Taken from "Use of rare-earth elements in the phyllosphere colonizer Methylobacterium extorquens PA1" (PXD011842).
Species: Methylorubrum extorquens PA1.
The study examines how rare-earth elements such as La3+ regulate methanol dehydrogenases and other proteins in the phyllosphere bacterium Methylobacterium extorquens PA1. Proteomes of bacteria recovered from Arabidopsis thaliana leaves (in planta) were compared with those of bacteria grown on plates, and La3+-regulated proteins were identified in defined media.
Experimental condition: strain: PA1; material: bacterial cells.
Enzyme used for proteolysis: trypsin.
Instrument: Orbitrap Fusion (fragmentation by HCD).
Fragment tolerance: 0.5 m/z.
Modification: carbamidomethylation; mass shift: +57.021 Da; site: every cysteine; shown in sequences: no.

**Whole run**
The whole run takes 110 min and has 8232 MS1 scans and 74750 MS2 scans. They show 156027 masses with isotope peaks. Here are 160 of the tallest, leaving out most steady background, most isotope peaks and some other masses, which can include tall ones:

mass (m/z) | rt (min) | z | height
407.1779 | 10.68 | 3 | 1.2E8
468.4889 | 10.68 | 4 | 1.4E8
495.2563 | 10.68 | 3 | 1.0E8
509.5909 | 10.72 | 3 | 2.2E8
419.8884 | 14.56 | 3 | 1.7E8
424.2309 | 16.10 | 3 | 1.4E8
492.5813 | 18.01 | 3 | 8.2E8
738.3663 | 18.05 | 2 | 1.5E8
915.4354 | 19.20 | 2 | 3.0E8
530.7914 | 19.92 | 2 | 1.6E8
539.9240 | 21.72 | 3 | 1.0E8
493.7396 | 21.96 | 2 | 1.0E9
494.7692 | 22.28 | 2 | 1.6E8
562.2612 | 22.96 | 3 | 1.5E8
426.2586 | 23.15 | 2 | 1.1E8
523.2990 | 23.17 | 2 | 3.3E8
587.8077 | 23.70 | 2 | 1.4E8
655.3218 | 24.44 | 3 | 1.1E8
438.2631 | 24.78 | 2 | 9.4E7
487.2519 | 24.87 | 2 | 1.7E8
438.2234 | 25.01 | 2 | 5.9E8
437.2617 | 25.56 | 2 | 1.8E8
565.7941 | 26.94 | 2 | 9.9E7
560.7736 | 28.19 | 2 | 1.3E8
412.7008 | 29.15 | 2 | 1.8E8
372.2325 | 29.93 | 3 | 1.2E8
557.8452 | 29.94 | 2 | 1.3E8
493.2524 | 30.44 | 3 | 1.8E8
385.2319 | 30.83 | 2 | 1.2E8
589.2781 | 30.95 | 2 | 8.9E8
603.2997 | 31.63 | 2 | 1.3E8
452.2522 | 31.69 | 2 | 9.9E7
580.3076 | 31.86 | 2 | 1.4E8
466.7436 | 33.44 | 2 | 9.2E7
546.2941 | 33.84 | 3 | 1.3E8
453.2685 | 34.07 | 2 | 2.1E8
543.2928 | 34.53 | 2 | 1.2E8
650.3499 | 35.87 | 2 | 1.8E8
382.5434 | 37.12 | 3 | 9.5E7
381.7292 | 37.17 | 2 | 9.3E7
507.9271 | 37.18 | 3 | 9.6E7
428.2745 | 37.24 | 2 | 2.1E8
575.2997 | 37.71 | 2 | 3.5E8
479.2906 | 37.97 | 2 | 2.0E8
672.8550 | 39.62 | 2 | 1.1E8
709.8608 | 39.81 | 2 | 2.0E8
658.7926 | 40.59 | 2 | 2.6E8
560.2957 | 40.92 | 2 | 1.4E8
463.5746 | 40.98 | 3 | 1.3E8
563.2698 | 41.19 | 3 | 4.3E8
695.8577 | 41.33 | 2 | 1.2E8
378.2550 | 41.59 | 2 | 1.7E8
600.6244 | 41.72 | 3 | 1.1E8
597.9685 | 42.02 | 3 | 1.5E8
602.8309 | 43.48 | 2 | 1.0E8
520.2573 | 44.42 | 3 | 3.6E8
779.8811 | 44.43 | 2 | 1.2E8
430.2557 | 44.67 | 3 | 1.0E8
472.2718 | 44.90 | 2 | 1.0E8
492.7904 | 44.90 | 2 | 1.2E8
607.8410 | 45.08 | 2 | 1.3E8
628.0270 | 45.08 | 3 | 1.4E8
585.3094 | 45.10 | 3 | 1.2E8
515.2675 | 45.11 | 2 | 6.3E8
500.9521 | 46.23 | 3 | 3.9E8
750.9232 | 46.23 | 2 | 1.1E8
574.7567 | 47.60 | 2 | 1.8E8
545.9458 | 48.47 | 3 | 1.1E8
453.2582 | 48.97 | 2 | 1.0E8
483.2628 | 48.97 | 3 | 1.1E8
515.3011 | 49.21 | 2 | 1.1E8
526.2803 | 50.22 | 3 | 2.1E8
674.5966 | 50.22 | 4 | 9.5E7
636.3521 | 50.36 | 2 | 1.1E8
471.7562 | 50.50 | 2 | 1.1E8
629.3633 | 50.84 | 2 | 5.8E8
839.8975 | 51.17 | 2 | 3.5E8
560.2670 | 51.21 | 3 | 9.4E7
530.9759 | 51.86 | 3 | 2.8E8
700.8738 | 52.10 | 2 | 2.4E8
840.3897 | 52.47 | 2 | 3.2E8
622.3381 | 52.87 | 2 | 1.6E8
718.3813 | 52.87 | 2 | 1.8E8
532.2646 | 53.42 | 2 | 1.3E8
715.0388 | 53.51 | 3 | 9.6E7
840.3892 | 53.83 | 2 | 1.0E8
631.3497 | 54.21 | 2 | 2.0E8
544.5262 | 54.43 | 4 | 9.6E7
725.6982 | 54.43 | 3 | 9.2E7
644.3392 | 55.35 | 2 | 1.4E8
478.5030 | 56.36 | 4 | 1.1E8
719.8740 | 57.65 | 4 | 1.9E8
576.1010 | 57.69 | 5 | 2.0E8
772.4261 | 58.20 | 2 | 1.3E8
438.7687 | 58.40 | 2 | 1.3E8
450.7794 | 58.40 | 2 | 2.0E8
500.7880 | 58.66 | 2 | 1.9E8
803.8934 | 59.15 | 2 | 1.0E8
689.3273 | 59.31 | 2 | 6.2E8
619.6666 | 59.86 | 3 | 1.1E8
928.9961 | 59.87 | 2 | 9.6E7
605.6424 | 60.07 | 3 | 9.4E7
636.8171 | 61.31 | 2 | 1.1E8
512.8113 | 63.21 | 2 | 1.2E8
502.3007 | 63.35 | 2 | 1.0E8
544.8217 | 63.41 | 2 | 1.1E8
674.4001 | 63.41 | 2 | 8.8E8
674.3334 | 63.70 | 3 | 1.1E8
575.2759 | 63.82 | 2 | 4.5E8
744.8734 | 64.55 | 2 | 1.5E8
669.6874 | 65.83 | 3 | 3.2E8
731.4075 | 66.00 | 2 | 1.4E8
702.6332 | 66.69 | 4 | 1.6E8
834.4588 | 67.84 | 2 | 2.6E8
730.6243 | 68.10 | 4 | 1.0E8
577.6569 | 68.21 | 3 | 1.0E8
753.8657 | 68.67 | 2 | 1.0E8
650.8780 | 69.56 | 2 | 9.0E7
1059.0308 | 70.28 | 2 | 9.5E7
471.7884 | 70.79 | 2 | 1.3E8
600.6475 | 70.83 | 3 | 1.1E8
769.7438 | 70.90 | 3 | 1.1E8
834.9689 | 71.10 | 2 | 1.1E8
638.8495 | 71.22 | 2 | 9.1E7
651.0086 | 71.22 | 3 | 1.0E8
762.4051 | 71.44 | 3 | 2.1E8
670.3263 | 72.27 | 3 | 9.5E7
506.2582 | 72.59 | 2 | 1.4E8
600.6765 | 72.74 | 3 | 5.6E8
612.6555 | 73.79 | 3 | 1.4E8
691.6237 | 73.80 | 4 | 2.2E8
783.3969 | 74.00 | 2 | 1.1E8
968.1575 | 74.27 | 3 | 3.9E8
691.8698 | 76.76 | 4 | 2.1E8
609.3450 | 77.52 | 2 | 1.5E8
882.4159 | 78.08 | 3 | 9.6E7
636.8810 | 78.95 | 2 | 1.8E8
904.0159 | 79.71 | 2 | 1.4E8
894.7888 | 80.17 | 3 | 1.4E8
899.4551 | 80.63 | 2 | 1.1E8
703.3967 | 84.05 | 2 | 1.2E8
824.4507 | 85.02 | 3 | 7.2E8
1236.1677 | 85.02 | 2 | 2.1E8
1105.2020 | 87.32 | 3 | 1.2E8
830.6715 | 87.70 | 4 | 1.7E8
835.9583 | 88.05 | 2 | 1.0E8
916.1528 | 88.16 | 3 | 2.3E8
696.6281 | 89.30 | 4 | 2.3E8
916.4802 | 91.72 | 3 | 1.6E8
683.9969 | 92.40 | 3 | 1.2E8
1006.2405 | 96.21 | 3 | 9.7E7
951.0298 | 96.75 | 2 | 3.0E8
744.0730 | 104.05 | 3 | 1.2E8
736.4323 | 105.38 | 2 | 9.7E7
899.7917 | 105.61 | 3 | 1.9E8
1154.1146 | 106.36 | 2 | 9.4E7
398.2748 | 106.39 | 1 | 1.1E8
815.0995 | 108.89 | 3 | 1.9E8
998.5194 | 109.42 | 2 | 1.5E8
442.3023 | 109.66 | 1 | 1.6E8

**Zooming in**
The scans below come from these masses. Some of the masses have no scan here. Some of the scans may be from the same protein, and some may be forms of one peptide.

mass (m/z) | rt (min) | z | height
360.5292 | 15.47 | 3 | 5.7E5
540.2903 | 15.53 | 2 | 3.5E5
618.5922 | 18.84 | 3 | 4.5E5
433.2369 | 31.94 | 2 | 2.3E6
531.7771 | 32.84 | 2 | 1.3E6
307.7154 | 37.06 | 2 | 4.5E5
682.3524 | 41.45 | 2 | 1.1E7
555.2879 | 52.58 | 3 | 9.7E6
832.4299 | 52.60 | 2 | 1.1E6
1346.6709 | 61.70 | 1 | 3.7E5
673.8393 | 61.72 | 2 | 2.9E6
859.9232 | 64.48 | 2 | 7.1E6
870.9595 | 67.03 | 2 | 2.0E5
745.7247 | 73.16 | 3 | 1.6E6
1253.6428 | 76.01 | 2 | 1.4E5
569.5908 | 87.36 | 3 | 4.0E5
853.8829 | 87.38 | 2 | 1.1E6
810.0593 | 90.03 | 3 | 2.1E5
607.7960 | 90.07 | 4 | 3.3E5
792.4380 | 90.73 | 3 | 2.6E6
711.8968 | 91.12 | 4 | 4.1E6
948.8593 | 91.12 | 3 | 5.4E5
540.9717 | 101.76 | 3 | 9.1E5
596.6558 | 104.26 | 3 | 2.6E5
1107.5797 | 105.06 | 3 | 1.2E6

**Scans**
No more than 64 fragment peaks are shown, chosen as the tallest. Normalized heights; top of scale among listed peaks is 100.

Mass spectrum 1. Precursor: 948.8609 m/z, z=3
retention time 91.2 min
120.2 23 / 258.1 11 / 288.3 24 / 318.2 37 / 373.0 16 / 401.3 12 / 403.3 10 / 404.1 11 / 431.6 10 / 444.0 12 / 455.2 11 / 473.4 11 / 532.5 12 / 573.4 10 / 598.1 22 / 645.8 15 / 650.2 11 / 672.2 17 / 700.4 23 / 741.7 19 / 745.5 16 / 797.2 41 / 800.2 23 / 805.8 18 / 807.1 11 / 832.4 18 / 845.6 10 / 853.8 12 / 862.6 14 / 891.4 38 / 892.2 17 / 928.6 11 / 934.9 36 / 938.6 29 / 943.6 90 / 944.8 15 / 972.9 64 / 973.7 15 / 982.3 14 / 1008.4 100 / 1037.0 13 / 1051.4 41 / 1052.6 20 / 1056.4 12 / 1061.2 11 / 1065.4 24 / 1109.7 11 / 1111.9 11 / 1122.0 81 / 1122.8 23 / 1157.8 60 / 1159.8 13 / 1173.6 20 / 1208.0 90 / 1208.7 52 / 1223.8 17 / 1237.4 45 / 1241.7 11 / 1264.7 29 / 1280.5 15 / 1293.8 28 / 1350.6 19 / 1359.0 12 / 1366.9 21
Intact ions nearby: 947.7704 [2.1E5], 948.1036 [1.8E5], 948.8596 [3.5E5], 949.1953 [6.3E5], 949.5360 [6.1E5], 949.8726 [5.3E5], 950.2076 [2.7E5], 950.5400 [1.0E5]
Fragment matches: 120.2 imm F | 288.3 y2 | 318.2 b3 | 403.3 a4 | 532.5 b5 | 700.4 b7-NH3 | 741.7 y13^2+ | 797.2 y14-H2O^2+ | 805.8 y22^3+ or y14^2+ | 862.6 y15^2+ | 891.4 y16^2+ | 972.9 y17^2+ | 1008.4 y18^2+ | 1122.0 y20^2+ | 1208.0 y22^2+
Top hit: IGFLTANLAYGLERPELADALKAEIR (confidence 90%)

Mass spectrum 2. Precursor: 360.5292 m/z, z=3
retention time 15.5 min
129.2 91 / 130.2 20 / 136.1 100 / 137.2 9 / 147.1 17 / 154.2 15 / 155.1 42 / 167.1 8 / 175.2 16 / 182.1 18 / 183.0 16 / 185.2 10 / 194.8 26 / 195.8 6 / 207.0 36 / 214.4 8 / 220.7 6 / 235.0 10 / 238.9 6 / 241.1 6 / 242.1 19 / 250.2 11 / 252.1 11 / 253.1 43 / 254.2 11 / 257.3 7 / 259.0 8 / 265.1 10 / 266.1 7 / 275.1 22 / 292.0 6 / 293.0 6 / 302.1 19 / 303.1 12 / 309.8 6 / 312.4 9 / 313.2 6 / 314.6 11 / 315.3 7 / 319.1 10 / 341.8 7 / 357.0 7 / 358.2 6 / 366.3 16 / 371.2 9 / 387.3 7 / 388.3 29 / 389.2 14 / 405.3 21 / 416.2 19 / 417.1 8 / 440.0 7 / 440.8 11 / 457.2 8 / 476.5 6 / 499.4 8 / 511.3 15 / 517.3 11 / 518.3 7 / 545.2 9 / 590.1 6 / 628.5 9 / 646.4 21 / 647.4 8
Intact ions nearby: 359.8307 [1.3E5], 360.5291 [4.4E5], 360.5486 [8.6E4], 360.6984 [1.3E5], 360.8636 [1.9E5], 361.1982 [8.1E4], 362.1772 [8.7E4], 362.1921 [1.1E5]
Fragment matches: 129.2 y1-H2O | 136.1 imm Y | 147.1 y1 | 182.1 b2-H2O | 253.1 b3-H2O | 257.3 y2-H2O | 275.1 y2 | 388.3 y3 | 405.3 y6^2+ | 440.8 y7^2+ | 476.5 y8^2+ | 517.3 y4 | 646.4 y5 | 647.4 y5 isotope
Top hit: QAAYEELKK (confidence 99%)

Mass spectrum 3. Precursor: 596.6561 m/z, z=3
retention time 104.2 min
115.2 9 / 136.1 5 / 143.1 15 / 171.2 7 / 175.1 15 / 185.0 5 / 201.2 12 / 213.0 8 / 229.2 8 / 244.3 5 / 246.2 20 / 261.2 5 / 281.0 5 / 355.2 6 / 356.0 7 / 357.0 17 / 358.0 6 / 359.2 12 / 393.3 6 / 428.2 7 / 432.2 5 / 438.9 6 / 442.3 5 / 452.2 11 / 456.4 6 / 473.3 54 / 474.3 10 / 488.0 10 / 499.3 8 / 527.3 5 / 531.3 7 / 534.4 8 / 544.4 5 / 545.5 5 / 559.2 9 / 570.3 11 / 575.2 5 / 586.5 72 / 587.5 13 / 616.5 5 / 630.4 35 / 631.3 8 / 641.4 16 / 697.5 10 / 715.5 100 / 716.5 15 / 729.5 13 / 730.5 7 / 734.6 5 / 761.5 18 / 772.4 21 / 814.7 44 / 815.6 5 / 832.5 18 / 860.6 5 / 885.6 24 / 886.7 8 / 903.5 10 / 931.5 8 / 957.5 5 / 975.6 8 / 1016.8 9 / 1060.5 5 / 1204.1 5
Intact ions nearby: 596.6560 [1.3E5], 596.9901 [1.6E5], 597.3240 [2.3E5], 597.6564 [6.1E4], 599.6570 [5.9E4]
Fragment matches: 175.1 y1 | 229.2 y2-NH3 | 246.2 y2 | 428.2 y4-H2O | 452.2 y8^2+ | 488.0 y9^2+ | 545.5 y10^2+ | 559.2 y5 | 586.5 b6 or b11^2+ | 772.4 y7 | 885.6 b9 | 886.7 b9 isotope | 903.5 y8 | 957.5 y9-NH3
Top hit: TRGAVTLDAMRGIAEAR (confidence 95%)

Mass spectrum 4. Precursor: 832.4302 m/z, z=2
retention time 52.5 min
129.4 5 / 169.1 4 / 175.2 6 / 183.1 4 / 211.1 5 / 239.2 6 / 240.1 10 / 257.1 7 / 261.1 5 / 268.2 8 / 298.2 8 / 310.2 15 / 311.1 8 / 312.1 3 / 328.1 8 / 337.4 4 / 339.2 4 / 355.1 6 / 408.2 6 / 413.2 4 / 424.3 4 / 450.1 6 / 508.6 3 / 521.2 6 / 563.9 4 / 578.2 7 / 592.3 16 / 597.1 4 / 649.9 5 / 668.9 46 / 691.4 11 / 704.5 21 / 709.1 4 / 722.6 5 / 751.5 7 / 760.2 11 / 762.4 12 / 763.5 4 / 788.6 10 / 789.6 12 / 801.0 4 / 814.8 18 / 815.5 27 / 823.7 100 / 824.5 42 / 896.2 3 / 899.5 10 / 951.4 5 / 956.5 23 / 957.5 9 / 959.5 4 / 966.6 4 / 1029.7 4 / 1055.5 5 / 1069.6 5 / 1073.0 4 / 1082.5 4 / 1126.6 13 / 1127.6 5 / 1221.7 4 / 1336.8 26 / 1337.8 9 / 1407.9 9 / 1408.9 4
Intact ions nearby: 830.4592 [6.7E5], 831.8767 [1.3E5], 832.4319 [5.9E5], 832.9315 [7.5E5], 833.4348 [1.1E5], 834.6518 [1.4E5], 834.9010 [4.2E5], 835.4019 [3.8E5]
Fragment matches: 175.2 y1 | 239.2 b2-H2O | 240.1 b2-NH3 | 257.1 b2 | 310.2 b3-H2O | 328.1 b3 | 408.2 b4-NH3 | 521.2 b5-NH3 | 563.9 y10^2+ | 578.2 b6-NH3 | 592.3 y4 | 668.9 y12^2+ | 691.4 y5 | 704.5 y13^2+ | 762.4 y6 | 763.5 y6 isotope | 823.7 prec-H2O^2+ | 899.5 y7 | 956.5 y8 | 957.5 y8 isotope | 1069.6 y9 | 1126.6 y10 | 1127.6 y10 isotope | 1221.7 y11-H2O | 1336.8 y12 | 1337.8 y12 isotope | 1407.9 y13 | 1408.9 y13 isotope
Top hit: QQAPLGLGHAVWCAR (confidence 99%)

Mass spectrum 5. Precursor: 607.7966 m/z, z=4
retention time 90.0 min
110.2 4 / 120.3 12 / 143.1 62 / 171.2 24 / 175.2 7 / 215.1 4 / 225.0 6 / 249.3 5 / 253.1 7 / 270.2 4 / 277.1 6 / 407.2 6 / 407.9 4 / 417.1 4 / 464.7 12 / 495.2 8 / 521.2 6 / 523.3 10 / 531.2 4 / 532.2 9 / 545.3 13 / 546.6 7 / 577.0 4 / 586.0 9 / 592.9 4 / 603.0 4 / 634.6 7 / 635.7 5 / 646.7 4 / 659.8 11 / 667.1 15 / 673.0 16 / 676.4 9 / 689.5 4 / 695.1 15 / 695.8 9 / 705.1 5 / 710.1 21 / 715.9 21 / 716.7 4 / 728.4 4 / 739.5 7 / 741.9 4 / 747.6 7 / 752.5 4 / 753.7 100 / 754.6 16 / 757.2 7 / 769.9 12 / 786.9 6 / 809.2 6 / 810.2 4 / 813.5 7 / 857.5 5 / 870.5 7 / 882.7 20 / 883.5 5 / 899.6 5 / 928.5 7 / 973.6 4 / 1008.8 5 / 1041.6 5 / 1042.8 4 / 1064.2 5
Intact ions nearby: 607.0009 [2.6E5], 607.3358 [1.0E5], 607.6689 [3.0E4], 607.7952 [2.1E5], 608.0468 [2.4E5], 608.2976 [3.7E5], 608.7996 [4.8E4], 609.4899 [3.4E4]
Fragment matches: 110.2 imm H | 120.3 imm F | 143.1 a2 | 171.2 b2 | 175.2 y1 | 464.7 y7^2+ or b8^2+ | 545.3 y4 | 586.0 y9^2+ | 659.8 y10^2+ | 673.0 y16^3+ | 676.4 y5 | 695.1 y11^2+ | 715.9 y17^3+ | 753.7 y18^3+ | 813.5 y6 | 882.7 y14^2+ | 928.5 y7 | 1041.6 y8
Top hit: AVIEDHFDIAFELDHMLQER (confidence 99%)

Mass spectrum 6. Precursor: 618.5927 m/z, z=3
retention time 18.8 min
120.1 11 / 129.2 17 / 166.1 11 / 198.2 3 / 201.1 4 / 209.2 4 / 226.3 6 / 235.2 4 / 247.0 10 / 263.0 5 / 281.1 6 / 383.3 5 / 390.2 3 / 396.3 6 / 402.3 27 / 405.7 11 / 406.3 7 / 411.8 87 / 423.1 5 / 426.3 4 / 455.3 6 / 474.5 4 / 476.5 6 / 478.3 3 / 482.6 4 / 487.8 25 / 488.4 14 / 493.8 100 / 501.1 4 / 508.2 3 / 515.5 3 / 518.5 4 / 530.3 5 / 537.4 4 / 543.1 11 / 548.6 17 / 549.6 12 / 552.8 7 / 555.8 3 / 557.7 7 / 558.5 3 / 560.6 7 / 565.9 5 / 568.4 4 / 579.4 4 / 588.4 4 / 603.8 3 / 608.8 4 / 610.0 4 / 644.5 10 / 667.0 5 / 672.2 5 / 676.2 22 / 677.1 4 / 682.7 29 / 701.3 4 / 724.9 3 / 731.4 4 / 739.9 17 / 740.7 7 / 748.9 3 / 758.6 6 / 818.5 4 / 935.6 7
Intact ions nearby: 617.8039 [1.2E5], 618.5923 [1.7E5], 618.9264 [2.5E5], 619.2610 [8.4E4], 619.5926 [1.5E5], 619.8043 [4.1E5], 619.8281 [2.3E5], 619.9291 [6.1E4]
Fragment matches: -
Top hit: unassigned

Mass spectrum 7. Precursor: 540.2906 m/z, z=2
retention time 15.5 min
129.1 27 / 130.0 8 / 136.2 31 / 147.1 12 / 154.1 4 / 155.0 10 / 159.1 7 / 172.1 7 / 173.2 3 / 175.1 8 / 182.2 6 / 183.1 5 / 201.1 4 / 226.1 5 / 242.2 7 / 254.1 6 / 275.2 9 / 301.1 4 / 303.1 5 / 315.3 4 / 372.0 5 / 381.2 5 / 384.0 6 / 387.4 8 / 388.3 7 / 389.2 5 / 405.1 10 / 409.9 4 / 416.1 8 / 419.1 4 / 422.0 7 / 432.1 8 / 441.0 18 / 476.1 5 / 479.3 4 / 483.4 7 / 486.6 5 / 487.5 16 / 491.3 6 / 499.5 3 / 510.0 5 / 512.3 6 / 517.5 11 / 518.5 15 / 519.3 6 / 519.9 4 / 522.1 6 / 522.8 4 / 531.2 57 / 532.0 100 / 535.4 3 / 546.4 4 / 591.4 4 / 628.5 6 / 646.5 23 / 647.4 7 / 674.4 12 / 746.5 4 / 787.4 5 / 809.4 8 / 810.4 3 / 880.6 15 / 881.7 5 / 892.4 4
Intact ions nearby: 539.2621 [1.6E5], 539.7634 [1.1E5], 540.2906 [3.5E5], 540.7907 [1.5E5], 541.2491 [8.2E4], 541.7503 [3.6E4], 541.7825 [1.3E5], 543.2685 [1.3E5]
Same neutral mass as scan 2, at another charge and at about the same time. Recurring here: scan 2's y1, y2, y4, y5, y6^2+ and y7^2+.
Fragment matches: 129.1 y1-H2O | 136.2 imm Y | 147.1 y1 | 172.1 a2 | 182.2 b2-H2O | 254.1 b3-NH3 | 275.2 y2 | 405.1 y6^2+ | 416.1 b4-H2O | 441.0 y7^2+ | 517.5 y4 | 531.2 prec-H2O^2+ | 628.5 y5-H2O | 646.5 y5 | 647.4 y5 isotope | 674.4 b6-H2O | 787.4 b7-H2O | 809.4 y6 | 810.4 y6 isotope | 880.6 y7 | 881.7 y7 isotope
Top hit: QAAYEELKK (confidence 99%)

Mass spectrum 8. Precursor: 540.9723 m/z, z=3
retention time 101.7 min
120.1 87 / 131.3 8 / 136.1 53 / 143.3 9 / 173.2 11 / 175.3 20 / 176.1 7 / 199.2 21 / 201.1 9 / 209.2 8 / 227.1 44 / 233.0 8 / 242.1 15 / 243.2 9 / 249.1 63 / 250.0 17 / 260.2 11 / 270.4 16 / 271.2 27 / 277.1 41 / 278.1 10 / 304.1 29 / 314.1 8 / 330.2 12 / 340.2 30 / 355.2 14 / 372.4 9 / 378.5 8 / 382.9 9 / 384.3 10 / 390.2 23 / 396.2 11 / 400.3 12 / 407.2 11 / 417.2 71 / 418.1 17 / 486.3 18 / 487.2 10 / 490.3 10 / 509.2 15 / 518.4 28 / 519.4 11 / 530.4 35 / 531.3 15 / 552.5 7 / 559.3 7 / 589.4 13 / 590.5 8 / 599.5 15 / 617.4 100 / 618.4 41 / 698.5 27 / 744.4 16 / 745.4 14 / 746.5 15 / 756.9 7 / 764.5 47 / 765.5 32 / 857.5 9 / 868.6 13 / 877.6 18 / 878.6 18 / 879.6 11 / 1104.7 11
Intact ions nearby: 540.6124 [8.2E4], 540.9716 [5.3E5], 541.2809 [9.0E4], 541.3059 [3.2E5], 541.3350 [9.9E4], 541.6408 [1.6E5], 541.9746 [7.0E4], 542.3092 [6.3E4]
Fragment matches: 120.1 imm F | 136.1 imm Y | 175.3 y1 | 209.2 y3^2+ | 249.1 a2 | 277.1 b2 | 304.1 y2 | 382.9 y6^2+ | 390.2 b3 | 400.3 y3-NH3 | 417.2 y3 | 418.1 y3 isotope | 490.3 a4 | 518.4 b4 | 519.4 b4 isotope | 530.4 y4 | 531.3 y4 isotope | 552.5 y9^2+ | 617.4 y5 | 618.4 y5 isotope | 744.4 b6 | 746.5 y6-H2O | 764.5 y6 | 857.5 b7 | 877.6 y7
Top hit: YILQPEIFSILER (confidence 99%)

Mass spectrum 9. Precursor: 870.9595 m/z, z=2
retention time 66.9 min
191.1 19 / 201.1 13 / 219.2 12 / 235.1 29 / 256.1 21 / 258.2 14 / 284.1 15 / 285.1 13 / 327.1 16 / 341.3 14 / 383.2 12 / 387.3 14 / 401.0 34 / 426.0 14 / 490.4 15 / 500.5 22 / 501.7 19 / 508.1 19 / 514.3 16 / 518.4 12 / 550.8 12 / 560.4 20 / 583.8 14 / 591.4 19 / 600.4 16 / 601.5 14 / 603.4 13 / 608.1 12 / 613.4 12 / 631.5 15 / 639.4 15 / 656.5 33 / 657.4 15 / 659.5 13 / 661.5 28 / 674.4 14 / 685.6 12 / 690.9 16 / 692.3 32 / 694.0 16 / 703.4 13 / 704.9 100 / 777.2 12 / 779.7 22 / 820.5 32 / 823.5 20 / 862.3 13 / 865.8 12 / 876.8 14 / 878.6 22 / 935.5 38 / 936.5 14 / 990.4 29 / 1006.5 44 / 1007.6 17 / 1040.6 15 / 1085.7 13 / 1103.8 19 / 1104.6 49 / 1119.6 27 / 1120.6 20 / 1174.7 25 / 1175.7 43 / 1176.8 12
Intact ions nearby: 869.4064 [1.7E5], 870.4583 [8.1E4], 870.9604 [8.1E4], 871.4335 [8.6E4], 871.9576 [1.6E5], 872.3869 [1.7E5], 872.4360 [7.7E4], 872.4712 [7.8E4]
Fragment matches: -
Top hit: unassigned

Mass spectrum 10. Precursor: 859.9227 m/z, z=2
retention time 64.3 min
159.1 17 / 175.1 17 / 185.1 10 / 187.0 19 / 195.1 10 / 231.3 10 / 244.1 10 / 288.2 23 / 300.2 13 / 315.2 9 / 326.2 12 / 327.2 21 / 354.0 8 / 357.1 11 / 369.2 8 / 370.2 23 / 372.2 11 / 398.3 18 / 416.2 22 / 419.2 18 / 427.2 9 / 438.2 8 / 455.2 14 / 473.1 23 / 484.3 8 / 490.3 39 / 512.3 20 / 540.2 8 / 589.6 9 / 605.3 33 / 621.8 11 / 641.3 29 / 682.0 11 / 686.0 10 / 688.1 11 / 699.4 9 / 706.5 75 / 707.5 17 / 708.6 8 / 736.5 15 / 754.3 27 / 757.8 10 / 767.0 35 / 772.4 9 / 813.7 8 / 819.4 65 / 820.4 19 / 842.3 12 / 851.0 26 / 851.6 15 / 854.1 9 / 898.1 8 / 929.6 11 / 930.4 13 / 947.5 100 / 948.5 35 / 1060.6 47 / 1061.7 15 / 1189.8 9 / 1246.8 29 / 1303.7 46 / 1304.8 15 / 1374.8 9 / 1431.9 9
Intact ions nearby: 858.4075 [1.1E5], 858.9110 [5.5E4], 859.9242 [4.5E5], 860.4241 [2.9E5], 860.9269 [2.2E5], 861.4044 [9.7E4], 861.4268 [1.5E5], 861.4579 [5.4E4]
Fragment matches: 159.1 a2 | 175.1 y1 | 187.0 b2 | 288.2 y2 or b3 | 327.2 b4-H2O | 398.3 b5-H2O | 416.2 b5 | 419.2 y3 | 455.2 b6-H2O | 473.1 b6 | 490.3 y4 | 512.3 b7-H2O | 605.3 y5 | 641.3 b8-H2O | 688.1 y13^2+ | 706.5 y6 | 707.5 y6 isotope | 754.3 b9-H2O | 767.0 y15^2+ | 772.4 b9 | 819.4 y7 | 820.4 y7 isotope | 851.0 prec-H2O^2+ | 947.5 y8 | 948.5 y8 isotope | 1060.6 y9 | 1061.7 y9 isotope | 1189.8 y10 | 1246.8 y11 | 1303.7 y12 | 1304.8 y12 isotope | 1374.8 y13 | 1431.9 y14
Top hit: GETGAGGEIQLTDAMIR (confidence 99%)

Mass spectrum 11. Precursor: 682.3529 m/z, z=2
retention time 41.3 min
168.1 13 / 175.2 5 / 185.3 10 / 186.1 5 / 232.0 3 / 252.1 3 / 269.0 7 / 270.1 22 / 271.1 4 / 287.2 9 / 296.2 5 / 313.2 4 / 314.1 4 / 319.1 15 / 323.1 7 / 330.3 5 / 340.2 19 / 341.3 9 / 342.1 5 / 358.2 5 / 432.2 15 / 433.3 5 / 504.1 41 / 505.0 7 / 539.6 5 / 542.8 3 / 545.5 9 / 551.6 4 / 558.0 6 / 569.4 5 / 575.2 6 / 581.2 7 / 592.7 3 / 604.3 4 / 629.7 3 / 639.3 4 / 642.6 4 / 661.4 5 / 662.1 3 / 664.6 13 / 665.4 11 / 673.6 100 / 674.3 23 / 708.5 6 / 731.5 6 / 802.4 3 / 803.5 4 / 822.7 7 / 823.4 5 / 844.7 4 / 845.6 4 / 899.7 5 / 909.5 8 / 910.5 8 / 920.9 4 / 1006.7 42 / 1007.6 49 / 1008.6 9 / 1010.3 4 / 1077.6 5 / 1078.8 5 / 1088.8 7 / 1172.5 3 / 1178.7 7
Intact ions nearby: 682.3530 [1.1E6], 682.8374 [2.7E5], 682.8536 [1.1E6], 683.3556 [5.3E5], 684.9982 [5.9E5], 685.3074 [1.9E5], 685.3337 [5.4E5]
Fragment matches: 168.1 b2-H2O | 175.2 y1 | 232.0 y2 | 270.1 b3-NH3 | 287.2 b3 | 319.1 y3 | 330.3 a4 | 340.2 b4-H2O | 358.2 b4 | 432.2 y4 | 433.3 y4 isotope | 504.1 y9^2+ | 545.5 y5 | 639.3 b7-NH3 | 673.6 prec-H2O^2+ | 674.3 prec-NH3^2+ | 708.5 y6 | 802.4 b8-NH3 | 822.7 y7 | 909.5 y8 | 1006.7 y9 | 1077.6 y10 | 1172.5 b12-NH3 | 1178.7 y11
Top hit: QGTAPSNYIISGR (confidence 99%)

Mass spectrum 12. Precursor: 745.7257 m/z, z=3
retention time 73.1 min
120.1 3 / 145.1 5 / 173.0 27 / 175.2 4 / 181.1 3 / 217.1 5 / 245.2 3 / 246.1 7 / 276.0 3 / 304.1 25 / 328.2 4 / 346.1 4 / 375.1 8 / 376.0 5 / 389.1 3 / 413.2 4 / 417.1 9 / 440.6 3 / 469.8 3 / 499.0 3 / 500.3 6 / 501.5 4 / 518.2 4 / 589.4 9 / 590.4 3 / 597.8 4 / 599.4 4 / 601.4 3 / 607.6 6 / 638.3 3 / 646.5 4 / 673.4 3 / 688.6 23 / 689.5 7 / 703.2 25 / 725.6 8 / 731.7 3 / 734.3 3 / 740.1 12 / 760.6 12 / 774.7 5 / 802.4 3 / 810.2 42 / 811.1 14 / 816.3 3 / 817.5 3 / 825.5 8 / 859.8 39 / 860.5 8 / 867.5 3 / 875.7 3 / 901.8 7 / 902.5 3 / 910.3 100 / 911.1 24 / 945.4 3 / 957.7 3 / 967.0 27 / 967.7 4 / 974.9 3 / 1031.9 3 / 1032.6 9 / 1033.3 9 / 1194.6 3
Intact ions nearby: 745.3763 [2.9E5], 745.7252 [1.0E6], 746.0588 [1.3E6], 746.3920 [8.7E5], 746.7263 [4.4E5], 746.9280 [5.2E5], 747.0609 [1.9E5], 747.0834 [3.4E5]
Fragment matches: 145.1 a1 | 173.0 b1 | 175.2 y1 | 246.1 y2 | 276.0 a2 | 304.1 b2 | 375.1 y3 | 389.1 a3 | 413.2 y7^2+ | 417.1 b3 or y11^3+ | 500.3 b4-H2O | 518.2 b4 | 589.4 y5 | 590.4 y5 isotope | 688.6 y18^3+ or y6 | 703.2 y12^2+ | 740.1 prec-H2O^3+ | 760.6 y13^2+ | 774.7 b13^2+ | 810.2 y14^2+ | 825.5 y7 | 859.8 y15^2+ | 910.3 y16^2+ | 967.0 y17^2+ | 1031.9 y18^2+
Top hit: [Carbamyl]-EMLTVVDRPVVQHVVDEAR (confidence 90%)

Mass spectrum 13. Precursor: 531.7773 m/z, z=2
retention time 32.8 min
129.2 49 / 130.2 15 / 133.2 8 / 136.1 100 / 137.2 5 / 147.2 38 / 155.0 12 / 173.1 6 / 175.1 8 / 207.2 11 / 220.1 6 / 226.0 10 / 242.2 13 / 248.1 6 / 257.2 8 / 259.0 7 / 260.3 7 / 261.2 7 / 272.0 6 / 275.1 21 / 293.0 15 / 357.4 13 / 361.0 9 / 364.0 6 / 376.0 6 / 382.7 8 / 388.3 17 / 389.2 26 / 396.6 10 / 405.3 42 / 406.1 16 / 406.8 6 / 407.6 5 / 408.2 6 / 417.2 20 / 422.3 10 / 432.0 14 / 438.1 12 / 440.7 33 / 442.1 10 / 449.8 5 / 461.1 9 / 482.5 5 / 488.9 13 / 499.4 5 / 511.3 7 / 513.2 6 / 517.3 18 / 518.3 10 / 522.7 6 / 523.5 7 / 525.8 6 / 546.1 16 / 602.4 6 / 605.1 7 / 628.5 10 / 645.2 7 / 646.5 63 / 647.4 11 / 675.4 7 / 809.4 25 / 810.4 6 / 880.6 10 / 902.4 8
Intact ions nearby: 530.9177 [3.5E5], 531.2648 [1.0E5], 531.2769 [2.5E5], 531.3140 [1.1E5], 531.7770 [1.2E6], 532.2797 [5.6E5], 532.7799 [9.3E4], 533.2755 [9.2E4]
Relative to scan 2, the neutral mass is about 17.03 Da lighter. Recurring here: scan 2's y1, y2, y3, y4, y5, y6^2+ and y7^2+.
Fragment matches: 129.2 y1-H2O | 136.1 imm Y | 147.2 y1 | 155.0 a2 | 226.0 a3 | 257.2 y2-H2O | 275.1 y2 | 388.3 y3 | 405.3 y6^2+ | 417.2 b4 | 440.7 y7^2+ | 499.4 y4-H2O | 517.3 y4 | 546.1 b5 | 646.5 y5 | 647.4 y5 isotope | 675.4 b6 | 809.4 y6 | 810.4 y6 isotope | 880.6 y7
Top hit: [Gln->pyro-Glu]-QAAYEELKK (confidence 99%)

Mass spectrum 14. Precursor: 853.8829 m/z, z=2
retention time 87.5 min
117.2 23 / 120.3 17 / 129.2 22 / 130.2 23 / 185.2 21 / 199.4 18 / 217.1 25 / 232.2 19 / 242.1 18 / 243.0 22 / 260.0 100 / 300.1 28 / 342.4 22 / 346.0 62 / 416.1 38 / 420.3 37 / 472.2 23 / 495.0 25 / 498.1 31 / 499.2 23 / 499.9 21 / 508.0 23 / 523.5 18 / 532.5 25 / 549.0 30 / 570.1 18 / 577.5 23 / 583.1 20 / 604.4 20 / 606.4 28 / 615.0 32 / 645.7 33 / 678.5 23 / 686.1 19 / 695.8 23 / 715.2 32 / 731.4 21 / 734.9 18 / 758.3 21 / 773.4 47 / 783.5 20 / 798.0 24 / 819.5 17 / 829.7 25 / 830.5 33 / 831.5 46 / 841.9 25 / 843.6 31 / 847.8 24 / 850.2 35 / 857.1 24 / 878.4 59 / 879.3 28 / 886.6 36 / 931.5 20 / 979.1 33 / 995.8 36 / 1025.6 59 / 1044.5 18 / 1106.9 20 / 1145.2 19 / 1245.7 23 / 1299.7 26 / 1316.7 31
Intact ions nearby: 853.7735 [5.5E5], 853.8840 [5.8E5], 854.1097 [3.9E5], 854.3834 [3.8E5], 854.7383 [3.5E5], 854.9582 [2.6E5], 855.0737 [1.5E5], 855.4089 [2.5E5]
Fragment matches: 120.3 imm F | 232.2 a2 | 242.1 b2-H2O | 260.0 b2 | 346.0 y3 | 731.4 y6 | 878.4 y7 | 879.3 y7 isotope | 1025.6 y8 | 1316.7 y10
Top hit: VCMQYFFQAWGNR (confidence 99%)

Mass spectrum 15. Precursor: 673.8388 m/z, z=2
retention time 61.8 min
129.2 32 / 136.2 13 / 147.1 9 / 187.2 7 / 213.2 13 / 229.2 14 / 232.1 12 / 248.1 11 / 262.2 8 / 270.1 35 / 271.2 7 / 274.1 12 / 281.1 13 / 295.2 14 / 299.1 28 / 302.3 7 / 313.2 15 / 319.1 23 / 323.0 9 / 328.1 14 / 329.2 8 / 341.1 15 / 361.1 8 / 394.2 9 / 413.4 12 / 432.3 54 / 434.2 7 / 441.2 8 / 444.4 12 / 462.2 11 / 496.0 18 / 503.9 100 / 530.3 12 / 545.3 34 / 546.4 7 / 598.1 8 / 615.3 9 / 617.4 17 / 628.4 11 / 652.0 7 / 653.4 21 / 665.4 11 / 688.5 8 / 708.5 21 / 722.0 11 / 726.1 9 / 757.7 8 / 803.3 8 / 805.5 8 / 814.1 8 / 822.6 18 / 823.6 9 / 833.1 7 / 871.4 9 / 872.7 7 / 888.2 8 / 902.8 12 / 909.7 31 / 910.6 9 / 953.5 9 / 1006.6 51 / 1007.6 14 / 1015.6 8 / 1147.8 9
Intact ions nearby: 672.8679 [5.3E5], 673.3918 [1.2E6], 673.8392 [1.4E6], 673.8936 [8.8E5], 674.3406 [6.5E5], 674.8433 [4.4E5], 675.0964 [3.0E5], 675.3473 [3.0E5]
Against scan 11, the neutral mass is about 17.03 Da lighter. Recurring here: that scan's y3, y4, y5, y6, y7, y8, y9 and y9^2+. Shifted by that mass: scan 11's b3 to 270.1, b4 to 341.1.
Fragment matches: 136.2 imm Y | 232.1 y2 | 270.1 b3 | 302.3 y3-NH3 | 313.2 a4 | 319.1 y3 | 341.1 b4 | 432.3 y4 | 503.9 y9^2+ | 545.3 y5 | 546.4 y5 isotope | 708.5 y6 | 805.5 y7-NH3 | 822.6 y7 | 823.6 y7 isotope | 909.7 y8 | 910.6 y8 isotope | 1006.6 y9 | 1007.6 y9 isotope
Top hit: [Gln->pyro-Glu]-QGTAPSNYIISGR (confidence 99%)

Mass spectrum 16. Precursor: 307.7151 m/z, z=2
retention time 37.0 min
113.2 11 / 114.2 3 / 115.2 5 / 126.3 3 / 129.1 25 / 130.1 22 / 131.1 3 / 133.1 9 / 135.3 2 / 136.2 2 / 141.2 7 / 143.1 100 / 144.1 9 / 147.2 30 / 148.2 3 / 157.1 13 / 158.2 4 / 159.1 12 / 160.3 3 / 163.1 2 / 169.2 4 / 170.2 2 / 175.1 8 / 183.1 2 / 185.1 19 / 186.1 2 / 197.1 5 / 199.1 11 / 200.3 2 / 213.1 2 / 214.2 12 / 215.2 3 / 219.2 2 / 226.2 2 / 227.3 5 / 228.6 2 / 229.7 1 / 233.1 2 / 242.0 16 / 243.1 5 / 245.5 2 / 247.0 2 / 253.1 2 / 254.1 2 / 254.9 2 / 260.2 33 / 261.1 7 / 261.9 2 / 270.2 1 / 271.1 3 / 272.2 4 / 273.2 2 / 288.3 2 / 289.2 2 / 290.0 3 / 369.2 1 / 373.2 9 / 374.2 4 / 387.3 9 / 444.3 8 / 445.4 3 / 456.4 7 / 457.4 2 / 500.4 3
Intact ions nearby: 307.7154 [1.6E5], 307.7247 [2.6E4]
Fragment matches: -
Top hit: no reliable match

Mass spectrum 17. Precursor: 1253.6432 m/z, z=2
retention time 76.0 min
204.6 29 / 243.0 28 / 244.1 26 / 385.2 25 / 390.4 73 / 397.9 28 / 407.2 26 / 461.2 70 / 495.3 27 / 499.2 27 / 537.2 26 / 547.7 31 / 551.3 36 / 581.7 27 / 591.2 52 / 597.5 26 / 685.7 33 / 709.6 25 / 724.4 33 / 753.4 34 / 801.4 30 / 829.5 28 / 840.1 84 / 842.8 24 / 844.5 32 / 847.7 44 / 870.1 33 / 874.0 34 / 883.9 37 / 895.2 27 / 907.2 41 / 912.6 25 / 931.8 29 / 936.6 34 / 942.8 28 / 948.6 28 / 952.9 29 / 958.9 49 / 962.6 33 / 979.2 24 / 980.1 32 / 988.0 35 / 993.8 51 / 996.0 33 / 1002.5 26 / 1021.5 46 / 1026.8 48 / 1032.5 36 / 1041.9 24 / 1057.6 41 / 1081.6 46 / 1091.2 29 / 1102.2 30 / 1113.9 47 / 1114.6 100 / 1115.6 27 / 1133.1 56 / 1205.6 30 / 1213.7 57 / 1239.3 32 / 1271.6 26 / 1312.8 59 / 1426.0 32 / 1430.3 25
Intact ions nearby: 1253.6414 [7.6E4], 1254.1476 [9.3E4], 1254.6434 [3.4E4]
Fragment matches: 390.4 y4 | 461.2 y5 | 537.2 b6-NH3 | 753.4 b8 | 948.6 b10-H2O | 1026.8 y21^2+ | 1057.6 y11 | 1081.6 b11 | 1114.6 y12 | 1115.6 y12 isotope | 1213.7 y13 | 1312.8 y14 | 1426.0 y15
Top hit: AGNPDVQANVDIVVGPGTEVIAGEGK (confidence 90%)

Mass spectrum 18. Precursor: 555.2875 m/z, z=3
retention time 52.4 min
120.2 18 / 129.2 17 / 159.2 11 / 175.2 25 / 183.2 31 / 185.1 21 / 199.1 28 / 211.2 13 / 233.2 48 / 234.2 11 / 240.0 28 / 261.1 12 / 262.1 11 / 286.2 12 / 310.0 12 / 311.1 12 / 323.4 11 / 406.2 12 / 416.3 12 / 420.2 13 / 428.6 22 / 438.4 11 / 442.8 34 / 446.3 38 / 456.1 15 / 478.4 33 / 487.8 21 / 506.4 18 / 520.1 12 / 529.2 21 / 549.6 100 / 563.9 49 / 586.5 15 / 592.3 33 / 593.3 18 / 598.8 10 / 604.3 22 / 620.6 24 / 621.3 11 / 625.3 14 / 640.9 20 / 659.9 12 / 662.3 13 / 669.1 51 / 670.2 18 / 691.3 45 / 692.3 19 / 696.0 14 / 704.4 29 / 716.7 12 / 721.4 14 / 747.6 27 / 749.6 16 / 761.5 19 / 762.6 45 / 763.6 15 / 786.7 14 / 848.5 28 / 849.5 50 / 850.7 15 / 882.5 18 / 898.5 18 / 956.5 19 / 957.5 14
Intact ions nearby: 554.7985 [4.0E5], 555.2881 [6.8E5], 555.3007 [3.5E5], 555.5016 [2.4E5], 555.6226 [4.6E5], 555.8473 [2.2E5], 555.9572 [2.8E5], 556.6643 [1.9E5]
Same neutral mass as scan 4, at another charge and at about the same time. Recurring here: that scan's y1, y4, y5, y6, y8, y10^2+, y12^2+ and y13^2+.
Fragment matches: 159.2 imm W | 175.2 y1 | 406.2 y3 | 442.8 b9-H2O^2+ | 446.3 y12^3+ | 478.4 b10-H2O^2+ or y8^2+ | 549.6 prec-H2O^3+ | 563.9 y10^2+ | 592.3 y4 | 620.6 y11^2+ | 669.1 y12^2+ | 691.3 y5 | 692.3 y5 isotope | 704.4 y13^2+ | 762.6 y6 | 763.6 y6 isotope | 956.5 y8 | 957.5 y8 isotope
Top hit: QQAPLGLGHAVWCAR (confidence 99%)

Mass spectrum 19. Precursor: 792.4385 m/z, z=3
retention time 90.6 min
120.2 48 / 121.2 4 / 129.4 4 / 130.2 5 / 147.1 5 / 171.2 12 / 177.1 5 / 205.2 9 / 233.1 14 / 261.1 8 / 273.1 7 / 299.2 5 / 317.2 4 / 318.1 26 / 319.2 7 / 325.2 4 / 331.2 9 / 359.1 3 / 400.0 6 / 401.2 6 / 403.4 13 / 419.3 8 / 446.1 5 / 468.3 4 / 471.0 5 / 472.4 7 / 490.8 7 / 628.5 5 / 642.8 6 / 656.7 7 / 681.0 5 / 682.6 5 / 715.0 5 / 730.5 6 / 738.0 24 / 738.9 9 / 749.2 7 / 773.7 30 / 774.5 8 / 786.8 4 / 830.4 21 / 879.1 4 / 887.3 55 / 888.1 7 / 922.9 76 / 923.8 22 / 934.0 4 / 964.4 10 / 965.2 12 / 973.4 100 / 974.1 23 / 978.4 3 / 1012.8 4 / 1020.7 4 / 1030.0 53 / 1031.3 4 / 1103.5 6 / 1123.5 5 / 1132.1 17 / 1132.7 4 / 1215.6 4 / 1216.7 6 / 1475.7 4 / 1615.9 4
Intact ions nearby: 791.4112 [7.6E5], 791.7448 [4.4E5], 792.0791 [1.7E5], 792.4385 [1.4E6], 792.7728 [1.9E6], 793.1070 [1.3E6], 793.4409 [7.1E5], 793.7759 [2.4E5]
Relative to scan 1, this peptide measures about 469.27 Da lighter. The peaks in common include that scan's b3. Shifted by that mass, divided by the ion's charge: scan 1's y17^2+ to 738.0 (y13^2+ here), y18^2+ to 773.7 (y14^2+ here), y20^2+ to 887.3 (y16^2+ here), y22^2+ to 973.4 (y18^2+ here).
Fragment matches: 120.2 imm F | 147.1 y1 | 171.2 b2 | 318.1 b3 | 331.2 y3 | 446.1 y4 | 682.6 b13^2+ | 738.0 y13^2+ | 773.7 y14^2+ | 830.4 b8 | 887.3 y16^2+ | 922.9 y17^2+ | 964.4 y18-NH3^2+ or y18-H2O^2+ | 973.4 y18^2+ | 1030.0 y19^2+ | 1132.1 y21^2+ | 1216.7 b12-H2O
Top hit: IGFLTANLAYGLERPELADALK (confidence 99%)

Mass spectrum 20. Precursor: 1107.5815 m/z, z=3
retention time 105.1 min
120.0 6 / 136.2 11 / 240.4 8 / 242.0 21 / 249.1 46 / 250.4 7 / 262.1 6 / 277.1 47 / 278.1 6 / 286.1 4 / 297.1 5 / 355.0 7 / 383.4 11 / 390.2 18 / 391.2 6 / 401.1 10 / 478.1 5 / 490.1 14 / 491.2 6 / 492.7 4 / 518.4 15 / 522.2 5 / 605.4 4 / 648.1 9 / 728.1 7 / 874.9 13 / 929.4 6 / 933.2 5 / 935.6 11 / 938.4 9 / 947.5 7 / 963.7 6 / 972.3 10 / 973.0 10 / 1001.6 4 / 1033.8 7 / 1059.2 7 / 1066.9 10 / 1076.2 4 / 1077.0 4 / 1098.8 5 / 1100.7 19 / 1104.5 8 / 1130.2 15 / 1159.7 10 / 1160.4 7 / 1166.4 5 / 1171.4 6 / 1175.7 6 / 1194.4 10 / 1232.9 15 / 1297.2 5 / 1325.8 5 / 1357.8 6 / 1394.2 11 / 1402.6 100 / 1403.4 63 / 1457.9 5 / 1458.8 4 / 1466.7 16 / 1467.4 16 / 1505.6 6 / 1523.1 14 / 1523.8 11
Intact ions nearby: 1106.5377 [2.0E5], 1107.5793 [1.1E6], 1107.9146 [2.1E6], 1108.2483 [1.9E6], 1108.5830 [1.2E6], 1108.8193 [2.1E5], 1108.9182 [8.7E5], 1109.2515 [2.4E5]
Compared with scan 10, the neutral mass is about 1601.89 Da heavier. The peaks in common include that scan's y4, y5 and y8.
Fragment matches: 120.0 imm F | 136.2 imm Y | 249.1 a2 | 277.1 b2 | 390.2 b3 | 391.2 b3 isotope | 401.1 y3-H2O | 490.1 y4 | 491.2 y4 isotope | 518.4 b4 | 605.4 y5 | 938.4 y18^2+ | 947.5 y8 | 1059.2 y20^2+ | 1066.9 b20^2+ | 1232.9 y23^2+ | 1357.8 y13-NH3 | 1402.6 y26^2+ | 1466.7 y27^2+ | 1523.1 y28^2+
Top hit: YILQPEIFSILERGETGAGGEIQLTDAMIR (confidence 90%)

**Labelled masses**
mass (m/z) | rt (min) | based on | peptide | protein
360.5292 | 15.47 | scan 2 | QAAYEELKK | galU
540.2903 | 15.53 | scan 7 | QAAYEELKK | galU
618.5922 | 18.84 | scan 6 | no label | -
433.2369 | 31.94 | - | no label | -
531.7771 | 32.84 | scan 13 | [Gln->pyro-Glu]-QAAYEELKK | galU
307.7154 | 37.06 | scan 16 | no label | -
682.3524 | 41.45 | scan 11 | QGTAPSNYIISGR | galU
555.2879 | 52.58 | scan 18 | QQAPLGLGHAVWCAR | galU
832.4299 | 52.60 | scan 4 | QQAPLGLGHAVWCAR | galU
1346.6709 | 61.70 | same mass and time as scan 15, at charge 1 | [Gln->pyro-Glu]-QGTAPSNYIISGR | galU
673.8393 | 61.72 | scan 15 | [Gln->pyro-Glu]-QGTAPSNYIISGR | galU
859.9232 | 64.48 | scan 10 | GETGAGGEIQLTDAMIR | galU
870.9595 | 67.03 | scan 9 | no label | -
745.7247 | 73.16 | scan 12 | [Carbamyl]-EMLTVVDRPVVQHVVDEAR | galU
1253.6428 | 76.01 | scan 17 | AGNPDVQANVDIVVGPGTEVIAGEGK | ureC
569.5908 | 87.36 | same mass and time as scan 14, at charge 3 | VCMQYFFQAWGNR | Catalase (A0A1S1P294)
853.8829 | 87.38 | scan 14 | VCMQYFFQAWGNR | Catalase (A0A1S1P294)
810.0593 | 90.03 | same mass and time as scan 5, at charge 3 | AVIEDHFDIAFELDHMLQER | galU
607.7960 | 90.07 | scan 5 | AVIEDHFDIAFELDHMLQER | galU
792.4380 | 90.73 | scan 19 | IGFLTANLAYGLERPELADALK | galU
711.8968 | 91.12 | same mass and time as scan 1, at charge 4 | IGFLTANLAYGLERPELADALKAEIR | galU
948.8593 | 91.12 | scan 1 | IGFLTANLAYGLERPELADALKAEIR | galU
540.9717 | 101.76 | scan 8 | YILQPEIFSILER | galU
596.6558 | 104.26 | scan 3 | TRGAVTLDAMRGIAEAR | Aldo/keto reductase (A0A1S1P129)
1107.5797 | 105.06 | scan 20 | YILQPEIFSILERGETGAGGEIQLTDAMIR | galU

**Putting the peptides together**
- Scans 1, 2, 4, 5, 7, 8, 10, 11, 12, 13, 15, 18, 19 and 20: 10 peptides of UTP--glucose-1-phosphate uridylyltransferase (galU, A0A2N9AP30, Methylorubrum extorquens). These scans cover residues 33-51, 67-86, 89-97, 110-124, 197-239 and 262-287 of its 293 residues.